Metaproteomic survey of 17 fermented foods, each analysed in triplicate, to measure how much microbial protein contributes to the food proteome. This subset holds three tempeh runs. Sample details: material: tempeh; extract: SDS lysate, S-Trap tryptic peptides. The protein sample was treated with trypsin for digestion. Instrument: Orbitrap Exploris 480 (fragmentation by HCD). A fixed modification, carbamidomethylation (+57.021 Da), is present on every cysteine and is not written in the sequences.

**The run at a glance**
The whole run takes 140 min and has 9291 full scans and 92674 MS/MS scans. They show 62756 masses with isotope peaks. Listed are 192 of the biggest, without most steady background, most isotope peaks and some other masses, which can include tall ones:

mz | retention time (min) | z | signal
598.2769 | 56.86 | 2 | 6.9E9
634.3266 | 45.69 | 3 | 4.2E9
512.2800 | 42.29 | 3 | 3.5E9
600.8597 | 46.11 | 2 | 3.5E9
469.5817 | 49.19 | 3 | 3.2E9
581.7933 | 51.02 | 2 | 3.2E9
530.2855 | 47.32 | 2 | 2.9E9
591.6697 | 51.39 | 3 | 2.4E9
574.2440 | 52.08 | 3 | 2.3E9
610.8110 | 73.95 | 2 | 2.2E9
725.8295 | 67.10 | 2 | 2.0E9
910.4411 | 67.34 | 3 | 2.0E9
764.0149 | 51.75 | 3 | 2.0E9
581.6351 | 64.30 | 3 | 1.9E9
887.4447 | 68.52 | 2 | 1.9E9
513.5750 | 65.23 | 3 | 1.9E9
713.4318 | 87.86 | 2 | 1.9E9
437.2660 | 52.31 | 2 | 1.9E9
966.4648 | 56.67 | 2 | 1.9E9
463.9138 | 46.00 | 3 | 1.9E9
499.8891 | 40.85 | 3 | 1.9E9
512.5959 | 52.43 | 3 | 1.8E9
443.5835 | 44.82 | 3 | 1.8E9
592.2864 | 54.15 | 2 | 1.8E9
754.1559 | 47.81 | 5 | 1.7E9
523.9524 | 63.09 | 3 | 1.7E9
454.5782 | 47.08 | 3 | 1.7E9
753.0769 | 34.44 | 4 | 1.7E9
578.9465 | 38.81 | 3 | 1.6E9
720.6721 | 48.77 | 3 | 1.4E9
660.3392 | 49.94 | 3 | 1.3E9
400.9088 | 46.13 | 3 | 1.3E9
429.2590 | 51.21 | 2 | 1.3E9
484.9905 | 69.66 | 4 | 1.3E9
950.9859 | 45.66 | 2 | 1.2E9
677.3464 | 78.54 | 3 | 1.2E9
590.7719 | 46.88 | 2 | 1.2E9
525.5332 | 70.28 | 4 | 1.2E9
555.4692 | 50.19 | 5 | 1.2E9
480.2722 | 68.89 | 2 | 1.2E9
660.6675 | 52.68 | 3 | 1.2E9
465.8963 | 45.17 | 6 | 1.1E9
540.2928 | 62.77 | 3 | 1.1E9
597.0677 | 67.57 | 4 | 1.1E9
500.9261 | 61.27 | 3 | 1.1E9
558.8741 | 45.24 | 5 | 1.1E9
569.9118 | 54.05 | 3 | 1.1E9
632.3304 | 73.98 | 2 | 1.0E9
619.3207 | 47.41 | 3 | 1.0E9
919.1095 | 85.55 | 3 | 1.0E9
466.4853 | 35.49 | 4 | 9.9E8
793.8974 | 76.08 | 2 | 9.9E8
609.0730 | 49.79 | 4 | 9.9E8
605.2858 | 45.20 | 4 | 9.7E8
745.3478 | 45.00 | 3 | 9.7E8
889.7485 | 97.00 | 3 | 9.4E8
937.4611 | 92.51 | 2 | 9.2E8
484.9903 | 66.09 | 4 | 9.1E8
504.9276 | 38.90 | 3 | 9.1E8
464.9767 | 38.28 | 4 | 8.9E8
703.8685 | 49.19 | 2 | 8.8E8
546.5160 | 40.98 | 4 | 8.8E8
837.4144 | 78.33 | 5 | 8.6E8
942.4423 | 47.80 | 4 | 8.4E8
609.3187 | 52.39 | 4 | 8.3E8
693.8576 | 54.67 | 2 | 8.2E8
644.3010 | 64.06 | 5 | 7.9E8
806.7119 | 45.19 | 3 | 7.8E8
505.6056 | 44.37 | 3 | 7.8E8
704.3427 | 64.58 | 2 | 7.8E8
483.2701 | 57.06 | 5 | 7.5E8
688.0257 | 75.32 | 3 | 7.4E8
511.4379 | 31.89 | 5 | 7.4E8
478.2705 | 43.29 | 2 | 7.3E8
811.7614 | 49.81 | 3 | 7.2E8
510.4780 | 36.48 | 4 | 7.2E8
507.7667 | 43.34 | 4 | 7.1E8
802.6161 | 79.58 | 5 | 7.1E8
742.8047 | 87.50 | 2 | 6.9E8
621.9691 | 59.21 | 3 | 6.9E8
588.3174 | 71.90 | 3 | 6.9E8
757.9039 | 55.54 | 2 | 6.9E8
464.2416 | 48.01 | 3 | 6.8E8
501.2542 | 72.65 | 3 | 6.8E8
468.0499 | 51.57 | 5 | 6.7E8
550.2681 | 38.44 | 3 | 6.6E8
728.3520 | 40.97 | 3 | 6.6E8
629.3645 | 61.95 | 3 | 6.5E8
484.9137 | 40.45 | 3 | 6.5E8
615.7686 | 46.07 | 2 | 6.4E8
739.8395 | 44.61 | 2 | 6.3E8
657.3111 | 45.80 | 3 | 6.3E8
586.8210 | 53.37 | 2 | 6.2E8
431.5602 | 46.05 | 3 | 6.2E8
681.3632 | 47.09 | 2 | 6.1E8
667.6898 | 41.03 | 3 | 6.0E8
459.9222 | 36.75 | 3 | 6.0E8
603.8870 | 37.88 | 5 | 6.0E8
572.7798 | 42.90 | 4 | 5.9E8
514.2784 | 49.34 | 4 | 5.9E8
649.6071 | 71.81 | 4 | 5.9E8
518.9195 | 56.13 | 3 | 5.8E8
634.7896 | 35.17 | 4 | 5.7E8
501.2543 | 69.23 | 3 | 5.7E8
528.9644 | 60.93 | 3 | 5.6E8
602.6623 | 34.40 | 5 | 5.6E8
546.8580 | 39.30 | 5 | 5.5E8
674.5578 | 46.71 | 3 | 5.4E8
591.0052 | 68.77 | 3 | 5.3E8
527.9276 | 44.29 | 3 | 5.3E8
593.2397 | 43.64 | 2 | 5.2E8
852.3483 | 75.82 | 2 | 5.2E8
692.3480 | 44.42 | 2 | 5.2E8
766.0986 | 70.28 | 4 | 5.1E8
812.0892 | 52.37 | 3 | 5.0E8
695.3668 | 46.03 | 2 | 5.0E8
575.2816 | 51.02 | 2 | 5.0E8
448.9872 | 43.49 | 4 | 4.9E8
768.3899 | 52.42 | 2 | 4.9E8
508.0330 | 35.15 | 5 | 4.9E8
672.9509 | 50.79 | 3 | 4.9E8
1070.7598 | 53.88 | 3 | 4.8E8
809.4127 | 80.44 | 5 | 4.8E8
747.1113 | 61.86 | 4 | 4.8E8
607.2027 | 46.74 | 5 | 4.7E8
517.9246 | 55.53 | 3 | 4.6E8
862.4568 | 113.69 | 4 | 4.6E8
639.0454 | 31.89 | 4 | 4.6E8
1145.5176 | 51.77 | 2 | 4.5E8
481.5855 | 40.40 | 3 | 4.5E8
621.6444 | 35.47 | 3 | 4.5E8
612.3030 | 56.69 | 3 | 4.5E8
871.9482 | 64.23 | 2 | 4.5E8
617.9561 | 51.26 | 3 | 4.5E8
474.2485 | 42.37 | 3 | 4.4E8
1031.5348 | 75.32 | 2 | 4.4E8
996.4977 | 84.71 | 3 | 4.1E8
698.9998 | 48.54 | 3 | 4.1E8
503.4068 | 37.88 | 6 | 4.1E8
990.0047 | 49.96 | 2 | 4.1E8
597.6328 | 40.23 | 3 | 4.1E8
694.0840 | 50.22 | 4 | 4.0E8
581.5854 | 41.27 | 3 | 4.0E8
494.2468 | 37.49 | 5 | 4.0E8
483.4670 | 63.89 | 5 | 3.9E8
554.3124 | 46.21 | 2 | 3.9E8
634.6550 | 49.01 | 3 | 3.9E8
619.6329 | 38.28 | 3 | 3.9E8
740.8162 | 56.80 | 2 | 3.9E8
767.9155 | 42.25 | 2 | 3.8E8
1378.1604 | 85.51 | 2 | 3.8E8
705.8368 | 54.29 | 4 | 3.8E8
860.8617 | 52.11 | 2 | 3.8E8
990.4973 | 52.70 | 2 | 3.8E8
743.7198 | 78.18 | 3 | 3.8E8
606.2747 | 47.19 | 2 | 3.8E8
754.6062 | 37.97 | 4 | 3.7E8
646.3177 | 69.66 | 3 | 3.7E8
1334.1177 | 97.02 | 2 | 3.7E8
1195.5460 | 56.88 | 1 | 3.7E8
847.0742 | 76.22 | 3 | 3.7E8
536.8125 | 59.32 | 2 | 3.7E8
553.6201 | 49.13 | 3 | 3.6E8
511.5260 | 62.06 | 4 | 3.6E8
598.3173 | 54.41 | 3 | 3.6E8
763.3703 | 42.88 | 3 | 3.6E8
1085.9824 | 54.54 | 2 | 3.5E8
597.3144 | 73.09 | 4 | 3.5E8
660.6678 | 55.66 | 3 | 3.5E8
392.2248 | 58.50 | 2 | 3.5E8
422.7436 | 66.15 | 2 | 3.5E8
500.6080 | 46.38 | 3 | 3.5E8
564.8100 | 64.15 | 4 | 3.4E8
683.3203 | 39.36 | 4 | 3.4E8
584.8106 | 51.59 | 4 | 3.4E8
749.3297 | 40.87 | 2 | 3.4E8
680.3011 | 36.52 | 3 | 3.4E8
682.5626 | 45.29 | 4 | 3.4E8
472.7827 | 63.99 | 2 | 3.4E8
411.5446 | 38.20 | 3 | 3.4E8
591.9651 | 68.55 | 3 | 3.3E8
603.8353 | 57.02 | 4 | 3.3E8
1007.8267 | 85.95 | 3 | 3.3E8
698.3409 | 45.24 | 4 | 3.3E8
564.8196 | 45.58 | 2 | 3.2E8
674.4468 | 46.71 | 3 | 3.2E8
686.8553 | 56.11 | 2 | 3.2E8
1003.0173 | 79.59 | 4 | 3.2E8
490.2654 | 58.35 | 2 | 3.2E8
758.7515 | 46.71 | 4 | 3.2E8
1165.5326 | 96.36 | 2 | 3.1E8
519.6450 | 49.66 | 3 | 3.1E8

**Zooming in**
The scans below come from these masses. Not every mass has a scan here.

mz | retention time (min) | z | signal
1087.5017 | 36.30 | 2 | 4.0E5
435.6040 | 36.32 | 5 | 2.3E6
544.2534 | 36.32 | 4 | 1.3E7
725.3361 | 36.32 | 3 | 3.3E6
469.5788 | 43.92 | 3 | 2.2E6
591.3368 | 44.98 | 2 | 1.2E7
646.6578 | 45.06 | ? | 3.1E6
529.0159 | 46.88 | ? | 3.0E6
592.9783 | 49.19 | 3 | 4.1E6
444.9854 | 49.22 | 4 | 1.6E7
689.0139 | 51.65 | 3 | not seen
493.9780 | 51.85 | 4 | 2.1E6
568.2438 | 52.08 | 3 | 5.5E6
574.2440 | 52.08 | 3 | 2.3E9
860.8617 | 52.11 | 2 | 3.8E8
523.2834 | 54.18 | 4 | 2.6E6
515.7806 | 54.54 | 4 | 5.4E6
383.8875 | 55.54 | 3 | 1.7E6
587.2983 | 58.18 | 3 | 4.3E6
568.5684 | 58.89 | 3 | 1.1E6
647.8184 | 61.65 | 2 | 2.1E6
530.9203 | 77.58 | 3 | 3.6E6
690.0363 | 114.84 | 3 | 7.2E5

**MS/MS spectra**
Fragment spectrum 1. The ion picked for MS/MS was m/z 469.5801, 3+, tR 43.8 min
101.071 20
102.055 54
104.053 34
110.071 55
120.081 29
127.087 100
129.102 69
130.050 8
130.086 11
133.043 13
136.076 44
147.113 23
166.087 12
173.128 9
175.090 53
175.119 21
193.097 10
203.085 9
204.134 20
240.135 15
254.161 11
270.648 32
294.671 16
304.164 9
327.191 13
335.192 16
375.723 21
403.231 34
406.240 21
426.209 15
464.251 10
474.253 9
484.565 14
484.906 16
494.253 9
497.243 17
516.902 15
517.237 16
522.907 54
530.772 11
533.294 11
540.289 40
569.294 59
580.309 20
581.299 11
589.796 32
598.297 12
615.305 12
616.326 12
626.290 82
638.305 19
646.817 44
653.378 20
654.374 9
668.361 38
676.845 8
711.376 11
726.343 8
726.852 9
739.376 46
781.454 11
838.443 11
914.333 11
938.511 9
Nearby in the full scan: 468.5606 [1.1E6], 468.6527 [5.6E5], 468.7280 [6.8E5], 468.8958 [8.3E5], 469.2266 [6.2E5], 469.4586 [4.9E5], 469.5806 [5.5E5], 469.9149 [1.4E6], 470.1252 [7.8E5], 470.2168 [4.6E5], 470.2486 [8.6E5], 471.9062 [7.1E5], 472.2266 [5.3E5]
Identified fragments:
- 147.113: y1 +K
- 335.192: y3 +ST
- 569.294: y5 +YA
- 668.361: y6 +V
- 781.454: y7 +I
- 254.161: b2 +RP
- 426.209: b4 +GD
- 497.243: b5 +A
- 626.290: b6 +E
- 739.376: b7 +I
- 838.443: b8 +V
- 129.102: y1-H2O
- 130.086: y1-NH3
- 598.297: a6
- 711.376: a7
- 102.055: immonium E
- 136.076: immonium Y
Best candidate: RPGDAEIVYASTK (prob. 99%)

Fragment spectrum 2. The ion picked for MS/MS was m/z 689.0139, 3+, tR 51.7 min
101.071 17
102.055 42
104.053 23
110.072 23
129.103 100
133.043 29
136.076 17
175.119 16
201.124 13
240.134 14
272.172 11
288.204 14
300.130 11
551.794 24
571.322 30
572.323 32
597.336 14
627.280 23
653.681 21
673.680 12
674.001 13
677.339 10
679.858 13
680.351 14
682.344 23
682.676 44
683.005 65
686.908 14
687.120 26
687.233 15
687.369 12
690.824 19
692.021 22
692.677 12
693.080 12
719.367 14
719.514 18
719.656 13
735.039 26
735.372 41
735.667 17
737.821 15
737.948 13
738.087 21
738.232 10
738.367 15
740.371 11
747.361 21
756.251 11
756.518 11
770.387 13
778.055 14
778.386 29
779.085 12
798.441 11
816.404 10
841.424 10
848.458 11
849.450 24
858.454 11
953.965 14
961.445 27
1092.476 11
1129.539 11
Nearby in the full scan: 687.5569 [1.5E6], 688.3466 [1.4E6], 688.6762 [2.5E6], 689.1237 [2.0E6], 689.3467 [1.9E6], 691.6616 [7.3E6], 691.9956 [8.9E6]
Identified fragments:
- 175.119: y1 +R
- 272.172: y2 +P
- 858.454: y8
- 551.794: y10^2 +ML
- 816.404: y15^2
- 953.965: y17^2 +QF
- 961.445: b8
- 1092.476: b9 +M
- 770.387: y7-NH3
- 841.424: y8-NH3
- 682.344: p-H2O^3
- 682.676: p-NH3^3
- 101.071: immonium Q
- 102.055: immonium E
- 104.053: immonium M
- 683.005: p-NH3^3 isotope
Best candidate: RQFSTPEDMLAGTSNRPR as its M+2 isotope (prob. 90%)

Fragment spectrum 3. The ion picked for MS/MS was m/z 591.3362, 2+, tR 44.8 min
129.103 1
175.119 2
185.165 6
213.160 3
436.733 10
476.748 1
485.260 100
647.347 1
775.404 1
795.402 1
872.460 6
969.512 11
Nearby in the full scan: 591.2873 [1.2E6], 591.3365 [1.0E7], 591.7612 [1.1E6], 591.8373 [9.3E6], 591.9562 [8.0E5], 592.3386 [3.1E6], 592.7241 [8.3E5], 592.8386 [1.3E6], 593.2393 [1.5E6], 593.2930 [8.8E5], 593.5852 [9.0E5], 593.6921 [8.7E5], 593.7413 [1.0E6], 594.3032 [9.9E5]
Identified fragments:
- 175.119: y1 +R
- 647.347: y5
- 775.404: y6 +Q
- 872.460: y7 +P
- 436.733: y7^2
- 969.512: y8 +P
- 485.260: y8^2
- 213.160: b2 +LV
- 476.748: y8-NH3^2
- 185.165: a2
Best candidate: LVPPQESQKR (prob. 99%)

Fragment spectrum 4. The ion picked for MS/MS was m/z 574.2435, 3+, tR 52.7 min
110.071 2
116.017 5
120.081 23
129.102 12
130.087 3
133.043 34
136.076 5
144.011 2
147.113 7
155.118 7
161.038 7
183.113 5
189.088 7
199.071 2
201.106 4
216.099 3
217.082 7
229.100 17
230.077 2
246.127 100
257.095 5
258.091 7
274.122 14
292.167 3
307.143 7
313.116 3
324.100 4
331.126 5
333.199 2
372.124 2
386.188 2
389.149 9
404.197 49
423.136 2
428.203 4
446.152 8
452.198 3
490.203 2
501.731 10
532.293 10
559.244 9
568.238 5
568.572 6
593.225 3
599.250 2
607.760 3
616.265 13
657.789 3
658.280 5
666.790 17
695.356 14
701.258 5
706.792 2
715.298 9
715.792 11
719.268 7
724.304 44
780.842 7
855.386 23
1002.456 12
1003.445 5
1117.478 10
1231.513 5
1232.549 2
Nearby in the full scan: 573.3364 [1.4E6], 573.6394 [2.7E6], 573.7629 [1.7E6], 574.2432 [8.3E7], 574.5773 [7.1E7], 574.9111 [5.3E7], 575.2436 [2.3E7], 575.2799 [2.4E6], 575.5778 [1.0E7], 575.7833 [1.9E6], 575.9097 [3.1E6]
Identified fragments:
- 147.113: y1 +K
- 307.143: y2 +C
- 404.197: y3 +P
- 532.293: y4 +K
- 695.356: y5 +Y
- 855.386: y6 +C
- 1002.456: y7 +F
- 501.731: y7^2
- 1117.478: y8 +D
- 559.244: y8^2
- 616.265: y9^2 +N
- 666.790: y10^2 +T
- 724.304: y11^2 +D
- 780.842: y12^2 +L
- 274.122: b2 +CL
- 389.149: b3 +D
- 719.268: b6 +TND
- 129.102: y1-H2O
- 130.087: y1-NH3
- 386.188: y3-H2O
- 657.789: y10-H2O^2
- 658.280: y10-NH3^2
- 715.298: y11-H2O^2
- 715.792: y11-NH3^2
- 701.258: b6-H2O
- 133.043: a1
- 246.127: a2
- 568.238: p-H2O^3
- 568.572: p-NH3^3
- 189.088: DT-CO internal
- 199.071: DT-H2O internal
- 216.099: TN internal
- 217.082: DT internal
- 230.077: ND internal
- 258.091: PC internal
- 292.167: YK internal
- 313.116: DTN-H2O internal
- 324.100: CY internal
- 331.126: DTN internal
- 423.136: DFC internal
- 446.152: DTND internal
- 452.198: CYK internal
- 120.081: immonium F
- 136.076: immonium Y
Best candidate: CLDTNDFCYKPCK (prob. 99%)

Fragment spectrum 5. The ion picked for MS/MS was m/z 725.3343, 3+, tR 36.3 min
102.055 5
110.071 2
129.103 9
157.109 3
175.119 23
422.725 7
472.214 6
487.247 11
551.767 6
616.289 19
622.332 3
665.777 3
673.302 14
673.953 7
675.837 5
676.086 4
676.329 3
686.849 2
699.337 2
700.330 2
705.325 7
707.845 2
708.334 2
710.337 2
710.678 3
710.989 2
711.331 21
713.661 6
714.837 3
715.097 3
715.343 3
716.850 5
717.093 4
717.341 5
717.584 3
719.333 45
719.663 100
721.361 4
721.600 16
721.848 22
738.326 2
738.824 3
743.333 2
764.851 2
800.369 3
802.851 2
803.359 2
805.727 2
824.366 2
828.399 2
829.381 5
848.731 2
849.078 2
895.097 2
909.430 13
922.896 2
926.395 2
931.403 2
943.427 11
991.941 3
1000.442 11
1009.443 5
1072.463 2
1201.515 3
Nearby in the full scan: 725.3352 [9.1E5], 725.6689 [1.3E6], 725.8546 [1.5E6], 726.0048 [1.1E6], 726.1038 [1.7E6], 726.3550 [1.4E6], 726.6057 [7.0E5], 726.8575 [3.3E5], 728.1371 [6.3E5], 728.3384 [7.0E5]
Identified fragments:
- 175.119: y1 +R
- 422.725: y6^2
- 487.247: y7^2 +E
- 551.767: y8^2 +E
- 616.289: y9^2 +E
- 738.326: y11^2 +ED
- 802.851: y12^2 +E
- 931.403: y14^2 +QE
- 1009.443: y15^2 +R
- 673.302: y15^3
- 157.109: b2^2 +RR
- 828.399: b6
- 943.427: b7 +D
- 472.214: b7^2
- 1072.463: b8 +E
- 1201.515: b9 +E
- 665.777: b10^2 +E
- 1000.442: b15^2
- 922.896: y14-NH3^2
- 926.395: b7-NH3
- 991.941: b15-NH3^2
- 719.333: p-H2O^3
- 719.663: p-NH3^3
- 102.055: immonium E
- 738.824: y11^2 isotope
- 803.359: y12^2 isotope
Best candidate: RRQEEEDEEEPTRWER (prob. 99%)

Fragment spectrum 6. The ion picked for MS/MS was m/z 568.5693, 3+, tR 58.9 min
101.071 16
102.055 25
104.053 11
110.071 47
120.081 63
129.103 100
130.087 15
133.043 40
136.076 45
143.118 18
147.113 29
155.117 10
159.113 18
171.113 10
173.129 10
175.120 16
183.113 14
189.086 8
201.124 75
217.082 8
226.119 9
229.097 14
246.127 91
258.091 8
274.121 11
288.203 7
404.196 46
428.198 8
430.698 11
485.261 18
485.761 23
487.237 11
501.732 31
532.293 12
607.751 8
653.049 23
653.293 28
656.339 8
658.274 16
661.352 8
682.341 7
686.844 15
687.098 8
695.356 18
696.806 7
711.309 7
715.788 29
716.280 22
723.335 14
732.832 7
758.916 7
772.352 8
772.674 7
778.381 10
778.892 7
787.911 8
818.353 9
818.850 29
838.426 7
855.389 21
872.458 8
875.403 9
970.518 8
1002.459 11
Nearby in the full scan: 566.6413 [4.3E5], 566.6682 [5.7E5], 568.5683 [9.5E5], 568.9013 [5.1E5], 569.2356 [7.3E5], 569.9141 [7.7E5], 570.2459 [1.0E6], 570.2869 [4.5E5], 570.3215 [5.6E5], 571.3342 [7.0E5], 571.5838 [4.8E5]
Against scan 4, this peptide measures about 17.02 Da lighter. The peaks in common include scan 4's b2, y1, y3, y4, y5, y6, y7 and y7^2. Moved by the same mass, divided by the ion's charge: scan 4's y9^2 to 607.751, y10^2 to 658.274, y11^2 to 715.788.
Identified fragments:
- 147.113: y1 +K
- 404.196: y3 +PC
- 532.293: y4 +K
- 695.356: y5 +Y
- 855.389: y6 +C
- 428.198: y6^2
- 1002.459: y7 +F
- 501.732: y7^2
- 607.751: y9^2 +N[Ammonia-loss]D
- 658.274: y10^2 +T
- 715.788: y11^2 +D
- 274.121: b2 +CL
- 129.103: y1-H2O
- 130.087: y1-NH3
- 133.043: a1
- 246.127: a2
- 120.081: immonium F
- 136.076: immonium Y
Best candidate: CLDTN[Ammonia-loss]DFCYKPCK (prob. 75%) or anything else (prob. 25%)

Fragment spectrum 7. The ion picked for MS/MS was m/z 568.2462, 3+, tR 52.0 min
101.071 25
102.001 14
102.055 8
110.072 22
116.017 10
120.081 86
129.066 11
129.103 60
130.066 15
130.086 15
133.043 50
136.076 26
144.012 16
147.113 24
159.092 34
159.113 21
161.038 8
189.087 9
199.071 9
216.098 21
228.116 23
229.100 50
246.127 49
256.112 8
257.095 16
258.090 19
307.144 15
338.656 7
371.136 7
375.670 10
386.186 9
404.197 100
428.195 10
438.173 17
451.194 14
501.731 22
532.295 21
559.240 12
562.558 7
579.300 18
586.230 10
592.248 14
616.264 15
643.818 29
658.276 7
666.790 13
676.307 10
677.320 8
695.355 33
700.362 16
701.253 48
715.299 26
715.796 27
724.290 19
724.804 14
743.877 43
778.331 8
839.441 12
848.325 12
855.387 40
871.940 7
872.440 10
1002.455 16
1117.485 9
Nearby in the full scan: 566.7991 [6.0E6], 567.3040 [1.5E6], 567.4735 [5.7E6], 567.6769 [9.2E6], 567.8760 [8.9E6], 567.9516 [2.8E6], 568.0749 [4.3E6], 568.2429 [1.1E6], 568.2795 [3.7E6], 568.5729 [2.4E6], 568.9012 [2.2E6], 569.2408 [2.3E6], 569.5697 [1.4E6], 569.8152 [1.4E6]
Against scan 4, this peptide measures about 17.99 Da lighter. Shared peaks include scan 4's y5, y6, y7, y7^2, y8, y8^2, y9^2 and y10^2. Moved by the same mass, divided by the ion's charge: that scan's y11^2 to 715.299.
Identified fragments:
- 147.113: y1 +K
- 307.144: y2 +C
- 404.197: y3 +P
- 532.295: y4 +K
- 695.355: y5 +Y
- 855.387: y6 +C
- 428.195: y6^2
- 1002.455: y7 +F
- 501.731: y7^2
- 1117.485: y8 +D
- 559.240: y8^2
- 616.264: y9^2 +N
- 666.790: y10^2 +T
- 715.299: y11^2 +D[Dehydrated]
- 371.136: b3 +CLD[Dehydrated]
- 586.230: b5 +TN
- 701.253: b6 +D
- 848.325: b7 +F
- 129.103: y1-H2O
- 130.086: y1-NH3
- 386.186: y3-H2O
- 658.276: y10-NH3^2
- 256.112: b2-H2O
- 133.043: a1
- 246.127: a2
- 199.071: D[Dehydrated]T internal
- 216.098: TN internal
- 258.090: PC internal
- 120.081: immonium F
- 136.076: immonium Y
- 715.796: y11^2 isotope
Best candidate: CLD[Dehydrated]TNDFCYKPCK (prob. 85%) or anything else (prob. 15%)

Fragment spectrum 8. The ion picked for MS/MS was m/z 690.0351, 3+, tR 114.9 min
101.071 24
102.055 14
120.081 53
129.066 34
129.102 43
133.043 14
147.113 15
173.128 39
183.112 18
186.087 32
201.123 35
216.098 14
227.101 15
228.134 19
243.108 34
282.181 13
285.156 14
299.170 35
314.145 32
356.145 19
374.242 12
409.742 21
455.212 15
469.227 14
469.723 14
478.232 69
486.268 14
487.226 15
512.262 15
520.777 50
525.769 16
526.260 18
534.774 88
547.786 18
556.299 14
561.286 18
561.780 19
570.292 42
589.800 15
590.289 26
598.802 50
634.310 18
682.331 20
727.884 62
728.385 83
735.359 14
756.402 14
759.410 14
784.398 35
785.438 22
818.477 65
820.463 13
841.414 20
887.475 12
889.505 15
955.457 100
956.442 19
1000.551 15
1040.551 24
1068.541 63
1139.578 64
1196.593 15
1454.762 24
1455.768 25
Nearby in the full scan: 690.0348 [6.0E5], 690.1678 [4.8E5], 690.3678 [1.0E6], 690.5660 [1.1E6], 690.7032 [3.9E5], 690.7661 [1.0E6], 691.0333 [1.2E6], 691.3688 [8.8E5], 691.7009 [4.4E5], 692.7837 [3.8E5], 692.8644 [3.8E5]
Identified fragments: no ion series assigned
Best candidate: none found

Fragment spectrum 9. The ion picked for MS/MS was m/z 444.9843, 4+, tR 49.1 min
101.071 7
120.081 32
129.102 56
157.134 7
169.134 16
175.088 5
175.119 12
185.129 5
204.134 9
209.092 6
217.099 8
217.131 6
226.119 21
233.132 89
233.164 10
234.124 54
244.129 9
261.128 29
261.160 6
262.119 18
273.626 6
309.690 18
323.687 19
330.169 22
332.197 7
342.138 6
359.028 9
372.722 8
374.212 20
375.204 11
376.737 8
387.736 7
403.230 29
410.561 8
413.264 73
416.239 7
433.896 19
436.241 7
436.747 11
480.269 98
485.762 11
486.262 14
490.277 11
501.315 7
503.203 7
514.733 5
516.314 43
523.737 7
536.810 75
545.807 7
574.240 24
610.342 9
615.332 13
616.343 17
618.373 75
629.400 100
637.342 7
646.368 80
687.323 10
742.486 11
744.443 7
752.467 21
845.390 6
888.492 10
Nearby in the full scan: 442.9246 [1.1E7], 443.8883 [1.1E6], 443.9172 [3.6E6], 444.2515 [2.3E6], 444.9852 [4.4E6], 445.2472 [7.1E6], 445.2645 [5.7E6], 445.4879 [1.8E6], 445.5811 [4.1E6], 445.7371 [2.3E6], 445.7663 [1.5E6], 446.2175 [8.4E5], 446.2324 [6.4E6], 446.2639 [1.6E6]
Identified fragments:
- 261.160: y4^2
- 618.373: y5 +P
- 309.690: y5^2
- 545.807: y10^2
- 503.203: b4
- 574.240: b5 +A
- 687.323: b6 +I
- 845.390: b8 +SA
- 523.737: b10^2 +NS
- 129.102: y1-H2O
- 217.131: y3-NH3^2
- 514.733: b10-H2O^2
- 120.081: immonium F
Best candidate: ACRDAISANSIPAFRK (prob. 90%)
Looks chimeric with: NFLAGSKDNVIR (3+), giving y1 175.119, b2 262.119, b3 375.204, y4 501.315, y5 616.343, y8 888.492

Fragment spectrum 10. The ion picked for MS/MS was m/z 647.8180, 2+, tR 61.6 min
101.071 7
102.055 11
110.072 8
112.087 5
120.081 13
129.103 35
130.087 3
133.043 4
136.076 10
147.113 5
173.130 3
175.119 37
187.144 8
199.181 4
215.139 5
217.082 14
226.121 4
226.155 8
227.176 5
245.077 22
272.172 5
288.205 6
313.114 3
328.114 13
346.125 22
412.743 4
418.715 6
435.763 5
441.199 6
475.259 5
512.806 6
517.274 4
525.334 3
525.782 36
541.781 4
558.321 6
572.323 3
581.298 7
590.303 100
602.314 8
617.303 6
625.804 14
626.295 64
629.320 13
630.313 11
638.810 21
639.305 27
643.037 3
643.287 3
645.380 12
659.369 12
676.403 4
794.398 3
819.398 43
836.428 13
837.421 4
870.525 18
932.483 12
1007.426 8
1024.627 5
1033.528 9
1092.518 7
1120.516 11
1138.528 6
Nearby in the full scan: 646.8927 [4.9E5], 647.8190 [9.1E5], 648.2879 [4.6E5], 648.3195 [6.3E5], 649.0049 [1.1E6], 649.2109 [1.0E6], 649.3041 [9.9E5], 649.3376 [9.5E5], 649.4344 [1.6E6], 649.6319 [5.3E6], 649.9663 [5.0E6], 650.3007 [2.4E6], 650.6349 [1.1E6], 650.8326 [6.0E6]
Identified fragments:
- 175.119: y1 +R
- 288.205: y2 +L
- 836.428: y6
- 418.715: y6^2
- 475.259: y7^2 +I
- 525.782: y8^2 +T
- 590.303: y9^2 +E
- 245.077: b2 +DE
- 346.125: b3 +T
- 1007.426: b8
- 1120.516: b9 +L
- 558.321: y4-NH3
- 659.369: y5-NH3
- 819.398: y6-NH3
- 932.483: y7-NH3
- 1033.528: y8-NH3
- 517.274: y8-NH3^2
- 581.298: y9-H2O^2
- 328.114: b3-H2O
- 441.199: b4-H2O
- 217.082: a2
- 1092.518: a9
- 638.810: p-H2O^2
- 639.305: p-NH3^2
- 187.144: TI-CO internal
- 215.139: TI internal
- 102.055: immonium E
- 112.087: immonium R-NH3
- 133.043: immonium C(cam)
Best candidate: DETICTMRLR (prob. 99%)

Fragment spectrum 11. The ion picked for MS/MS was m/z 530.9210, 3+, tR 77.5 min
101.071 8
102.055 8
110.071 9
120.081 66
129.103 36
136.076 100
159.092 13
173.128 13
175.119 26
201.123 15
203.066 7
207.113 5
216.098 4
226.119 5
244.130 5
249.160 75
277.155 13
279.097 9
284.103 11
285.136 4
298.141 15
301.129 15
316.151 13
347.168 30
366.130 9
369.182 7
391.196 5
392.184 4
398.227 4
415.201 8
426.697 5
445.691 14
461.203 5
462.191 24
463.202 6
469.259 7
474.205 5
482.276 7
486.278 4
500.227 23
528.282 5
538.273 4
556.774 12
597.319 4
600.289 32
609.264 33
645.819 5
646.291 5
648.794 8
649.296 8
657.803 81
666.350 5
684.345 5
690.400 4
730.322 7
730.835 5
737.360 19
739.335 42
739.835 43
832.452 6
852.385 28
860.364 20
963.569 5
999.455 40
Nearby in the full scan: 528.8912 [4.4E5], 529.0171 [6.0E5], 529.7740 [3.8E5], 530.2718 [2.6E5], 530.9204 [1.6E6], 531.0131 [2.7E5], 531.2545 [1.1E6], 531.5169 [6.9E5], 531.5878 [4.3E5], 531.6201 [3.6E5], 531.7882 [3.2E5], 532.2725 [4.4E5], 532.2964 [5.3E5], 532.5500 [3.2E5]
Identified fragments:
- 175.119: y1 +R
- 347.168: y3 +GD
- 462.191: y4 +D
- 609.264: y5 +F
- 737.360: y6 +K
- 369.182: y6^2
- 852.385: y7 +D
- 426.697: y7^2
- 999.455: y8 +F
- 500.227: y8^2
- 556.774: y9^2 +I
- 600.289: y10^2 +S
- 657.803: y11^2 +D
- 739.335: y12^2 +Y
- 277.155: b2 +LY
- 392.184: b3 +D
- 648.794: y11-H2O^2
- 649.296: y11-NH3^2
- 730.322: y12-H2O^2
- 461.203: b4-H2O
- 249.160: a2
- 173.128: SI-CO internal
- 201.123: SI internal
- 203.066: DS internal
- 244.130: DK internal
- 279.097: YD internal
- 298.141: DSI-H2O internal
- 316.151: DSI internal
- 366.130: YDS internal
- 391.196: FDK internal
- 120.081: immonium F
- 136.076: immonium Y
- 739.835: y12^2 isotope
Best candidate: LYDSIFDKFDGDR (prob. 99%)

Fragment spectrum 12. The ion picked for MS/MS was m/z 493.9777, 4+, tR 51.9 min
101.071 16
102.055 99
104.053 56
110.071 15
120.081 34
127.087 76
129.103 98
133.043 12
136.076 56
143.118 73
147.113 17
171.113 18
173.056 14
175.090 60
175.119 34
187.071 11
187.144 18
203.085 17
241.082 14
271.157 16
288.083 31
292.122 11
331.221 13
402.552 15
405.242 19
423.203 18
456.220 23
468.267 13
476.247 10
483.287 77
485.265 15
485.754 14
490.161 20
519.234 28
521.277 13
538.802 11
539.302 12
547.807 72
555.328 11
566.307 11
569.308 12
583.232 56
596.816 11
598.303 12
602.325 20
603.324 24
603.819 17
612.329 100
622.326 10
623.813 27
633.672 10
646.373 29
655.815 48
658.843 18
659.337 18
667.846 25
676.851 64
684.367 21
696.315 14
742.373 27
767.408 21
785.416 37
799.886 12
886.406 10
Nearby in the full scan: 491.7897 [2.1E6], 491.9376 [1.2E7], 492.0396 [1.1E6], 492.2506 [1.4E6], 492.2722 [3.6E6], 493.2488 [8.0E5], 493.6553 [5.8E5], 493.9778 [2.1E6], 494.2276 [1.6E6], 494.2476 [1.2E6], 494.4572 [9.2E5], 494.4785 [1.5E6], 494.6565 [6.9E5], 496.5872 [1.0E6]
Identified fragments:
- 175.119: y1 +R
- 331.221: y2 +R
- 405.242: y6^2
- 483.287: y8^2 +GV
- 547.807: y9^2 +E
- 612.329: y10^2 +E
- 676.851: y11^2 +E
- 742.373: y12^2 +M
- 799.886: y13^2 +D
- 203.085: b2 +AM
- 490.161: b5 +DGD
- 538.802: y9-H2O^2
- 603.324: y10-H2O^2
- 603.819: y10-NH3^2
- 667.846: y11-H2O^2
- 175.090: a2
- 288.083: DGD internal
- 102.055: immonium E
- 104.053: immonium M
- 110.071: immonium H
- 539.302: y9-H2O^2 isotope
Best candidate: AMDGDMEEEGVLHVERR (prob. 99%)

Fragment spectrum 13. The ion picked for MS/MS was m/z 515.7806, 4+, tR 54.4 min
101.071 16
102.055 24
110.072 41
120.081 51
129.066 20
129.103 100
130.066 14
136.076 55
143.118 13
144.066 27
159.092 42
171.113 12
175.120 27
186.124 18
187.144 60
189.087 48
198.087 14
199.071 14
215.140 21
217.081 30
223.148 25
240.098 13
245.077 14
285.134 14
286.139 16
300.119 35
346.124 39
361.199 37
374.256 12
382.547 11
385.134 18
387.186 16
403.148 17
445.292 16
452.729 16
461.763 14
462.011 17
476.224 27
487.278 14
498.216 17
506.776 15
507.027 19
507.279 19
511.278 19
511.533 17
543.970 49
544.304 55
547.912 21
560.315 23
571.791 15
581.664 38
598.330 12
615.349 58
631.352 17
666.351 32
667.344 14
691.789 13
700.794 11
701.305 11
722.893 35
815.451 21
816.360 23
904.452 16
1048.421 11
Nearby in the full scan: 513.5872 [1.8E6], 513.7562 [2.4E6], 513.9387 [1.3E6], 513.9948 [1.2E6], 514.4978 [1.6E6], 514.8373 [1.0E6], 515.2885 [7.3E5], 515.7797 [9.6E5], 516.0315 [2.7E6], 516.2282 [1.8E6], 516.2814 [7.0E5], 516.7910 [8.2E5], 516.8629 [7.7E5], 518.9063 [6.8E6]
Identified fragments:
- 175.120: y1 +R
- 374.256: y3 +AK
- 445.292: y4 +A
- 223.148: y4^2
- 560.315: y5 +D
- 631.352: y6 +A
- 904.452: y9 +DSA
- 452.729: y9^2
- 382.547: y11^3 +LK
- 666.351: y13^2 +GE
- 722.893: y14^2 +L
- 815.451: y16^2 +GK
- 543.970: y16^3
- 581.664: y17^3 +L
- 615.349: y18^3 +T
- 461.763: y18^4
- 217.081: b2 +DT
- 199.071: b2-H2O
- 300.119: b3-H2O
- 189.087: a2
- 511.278: p-H2O^4
- 102.055: immonium E
- 462.011: y18^4 isotope
- 511.533: p-H2O^4 isotope
- 544.304: y16^3 isotope
Best candidate: DTTLGKLGELKDSAADAAKR (prob. 99%)

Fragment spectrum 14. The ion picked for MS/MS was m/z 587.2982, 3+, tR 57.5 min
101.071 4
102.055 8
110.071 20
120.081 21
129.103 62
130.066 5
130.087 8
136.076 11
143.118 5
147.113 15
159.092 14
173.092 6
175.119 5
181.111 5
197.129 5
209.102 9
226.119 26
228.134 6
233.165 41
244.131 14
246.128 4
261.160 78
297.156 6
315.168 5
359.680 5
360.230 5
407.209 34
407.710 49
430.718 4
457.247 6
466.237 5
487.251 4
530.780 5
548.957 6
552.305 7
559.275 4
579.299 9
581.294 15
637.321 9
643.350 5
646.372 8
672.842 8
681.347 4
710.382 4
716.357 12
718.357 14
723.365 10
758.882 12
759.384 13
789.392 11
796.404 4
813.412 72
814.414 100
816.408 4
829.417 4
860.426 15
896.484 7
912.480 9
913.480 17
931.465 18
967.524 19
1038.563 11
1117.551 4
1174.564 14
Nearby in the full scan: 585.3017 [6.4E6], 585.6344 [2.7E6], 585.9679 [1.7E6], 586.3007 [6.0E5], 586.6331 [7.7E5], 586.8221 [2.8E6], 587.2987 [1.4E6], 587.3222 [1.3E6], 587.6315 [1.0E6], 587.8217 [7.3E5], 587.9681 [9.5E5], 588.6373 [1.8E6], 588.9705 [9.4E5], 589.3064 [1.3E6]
Identified fragments:
- 147.113: y1 +K
- 581.294: y5
- 718.357: y6 +H
- 359.680: y6^2
- 789.392: y7 +A
- 860.426: y8 +A
- 430.718: y8^2
- 931.465: y9 +A
- 466.237: y9^2
- 1117.551: y10 +W
- 559.275: y10^2
- 1174.564: y11 +G
- 637.321: y12^2 +V
- 672.842: y13^2 +A
- 723.365: y14^2 +T
- 758.882: y15^2 +A
- 548.957: y16^3 +K
- 244.131: b2 +DK
- 315.168: b3 +A
- 487.251: b5 +TA
- 643.350: b7 +VG
- 829.417: b8 +W
- 129.103: y1-H2O
- 130.087: y1-NH3
- 130.066: y2-NH3^2
- 209.102: y4-NH3^2
- 814.414: y16-NH3^2
- 226.119: b2-H2O
- 297.156: b3-H2O
- 173.092: AT internal
- 228.134: AVG internal
- 102.055: immonium E
- 110.071: immonium H
- 120.081: immonium F
- 159.092: immonium W
- 759.384: y15^2 isotope
Best candidate: DKATAVGWAAAHFSAEK (prob. 99%)
Looks chimeric with: FLVPPQESQK (2+), giving b2 261.160, b3 360.230, y6 716.357, y7 813.412, y8 912.480

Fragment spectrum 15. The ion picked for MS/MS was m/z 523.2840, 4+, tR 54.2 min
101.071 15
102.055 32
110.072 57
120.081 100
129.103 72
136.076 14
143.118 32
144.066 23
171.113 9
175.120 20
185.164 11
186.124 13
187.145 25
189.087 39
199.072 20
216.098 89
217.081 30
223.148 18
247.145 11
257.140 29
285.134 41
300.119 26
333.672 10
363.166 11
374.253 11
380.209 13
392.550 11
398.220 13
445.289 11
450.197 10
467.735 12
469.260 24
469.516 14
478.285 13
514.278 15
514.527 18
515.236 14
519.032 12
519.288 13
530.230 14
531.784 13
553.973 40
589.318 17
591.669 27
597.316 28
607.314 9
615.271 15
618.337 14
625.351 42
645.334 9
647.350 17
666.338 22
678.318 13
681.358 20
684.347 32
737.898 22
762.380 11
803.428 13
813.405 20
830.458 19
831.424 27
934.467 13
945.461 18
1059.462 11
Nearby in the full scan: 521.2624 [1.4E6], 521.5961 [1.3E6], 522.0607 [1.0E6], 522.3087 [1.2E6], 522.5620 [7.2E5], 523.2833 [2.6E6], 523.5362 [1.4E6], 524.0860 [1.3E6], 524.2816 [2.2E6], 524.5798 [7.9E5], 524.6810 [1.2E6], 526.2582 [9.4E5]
Identified fragments:
- 175.120: y1 +R
- 374.253: y3 +AK
- 445.289: y4 +A
- 223.148: y4^2
- 647.350: y6 +SD
- 934.467: y9 +DTA
- 467.735: y9^2
- 531.784: y10^2 +K
- 392.550: y11^3 +L
- 681.358: y13^2 +GE
- 737.898: y14^2 +L
- 830.458: y16^2 +GK
- 553.973: y16^3
- 591.669: y17^3 +L
- 625.351: y18^3 +T
- 217.081: b2 +DT
- 199.072: b2-H2O
- 300.119: b3-H2O
- 189.087: a2
- 519.032: p-NH3^4
- 102.055: immonium E
Best candidate: DTTLGKLGELKDTASDAAKR (prob. 99%)

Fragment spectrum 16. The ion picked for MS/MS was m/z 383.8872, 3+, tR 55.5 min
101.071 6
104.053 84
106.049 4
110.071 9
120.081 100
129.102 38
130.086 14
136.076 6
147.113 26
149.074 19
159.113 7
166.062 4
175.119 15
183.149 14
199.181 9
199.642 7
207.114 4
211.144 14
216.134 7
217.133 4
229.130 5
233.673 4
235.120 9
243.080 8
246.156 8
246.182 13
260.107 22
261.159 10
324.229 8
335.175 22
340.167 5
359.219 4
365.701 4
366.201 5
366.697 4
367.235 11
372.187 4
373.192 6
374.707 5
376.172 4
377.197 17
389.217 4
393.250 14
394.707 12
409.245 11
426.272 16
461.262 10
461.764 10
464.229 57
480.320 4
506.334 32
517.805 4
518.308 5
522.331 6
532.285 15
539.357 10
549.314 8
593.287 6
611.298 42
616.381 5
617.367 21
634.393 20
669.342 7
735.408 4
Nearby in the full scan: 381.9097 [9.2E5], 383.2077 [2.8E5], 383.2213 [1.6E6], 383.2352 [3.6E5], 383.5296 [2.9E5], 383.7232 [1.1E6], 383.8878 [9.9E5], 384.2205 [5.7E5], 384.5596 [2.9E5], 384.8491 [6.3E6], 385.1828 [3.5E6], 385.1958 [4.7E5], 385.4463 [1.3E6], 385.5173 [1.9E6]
Identified fragments:
- 175.119: y1 +R
- 246.156: y2 +A
- 377.197: y3 +M
- 464.229: y4 +S
- 611.298: y5 +F
- 216.134: b2 +SK
- 426.272: b4 +PI
- 539.357: b5 +I
- 229.130: y2-NH3
- 593.287: y5-H2O
- 409.245: b4-NH3
- 522.331: b5-NH3
- 183.149: PI-CO internal
- 211.144: PI internal
- 261.159: IF internal
- 324.229: PII internal
- 104.053: immonium M
- 120.081: immonium F
Best candidate: SKPIIFSMAR (prob. 98%)

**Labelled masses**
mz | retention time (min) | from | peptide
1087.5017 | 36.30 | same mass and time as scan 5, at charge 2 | RRQEEEDEEEPTRWER
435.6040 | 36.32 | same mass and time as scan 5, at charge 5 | RRQEEEDEEEPTRWER
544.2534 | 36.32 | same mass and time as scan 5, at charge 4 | RRQEEEDEEEPTRWER
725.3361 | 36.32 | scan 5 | RRQEEEDEEEPTRWER
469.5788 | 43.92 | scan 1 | RPGDAEIVYASTK
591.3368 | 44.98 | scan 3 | LVPPQESQKR
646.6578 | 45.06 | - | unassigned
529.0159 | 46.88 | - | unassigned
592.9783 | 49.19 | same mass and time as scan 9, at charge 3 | ACRDAISANSIPAFRK
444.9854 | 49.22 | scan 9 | ACRDAISANSIPAFRK
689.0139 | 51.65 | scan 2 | RQFSTPEDMLAGTSNRPR as its M+2 isotope
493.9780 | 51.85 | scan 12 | AMDGDMEEEGVLHVERR
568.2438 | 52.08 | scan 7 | CLD[Dehydrated]TNDFCYKPCK
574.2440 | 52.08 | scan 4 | CLDTNDFCYKPCK
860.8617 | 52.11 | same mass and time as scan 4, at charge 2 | CLDTNDFCYKPCK
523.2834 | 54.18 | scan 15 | DTTLGKLGELKDTASDAAKR
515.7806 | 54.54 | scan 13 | DTTLGKLGELKDSAADAAKR
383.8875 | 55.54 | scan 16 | SKPIIFSMAR
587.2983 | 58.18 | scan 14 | DKATAVGWAAAHFSAEK
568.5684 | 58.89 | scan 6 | CLDTN[Ammonia-loss]DFCYKPCK (uncertain)
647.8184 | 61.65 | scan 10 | DETICTMRLR
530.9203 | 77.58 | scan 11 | LYDSIFDKFDGDR
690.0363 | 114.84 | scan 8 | unassigned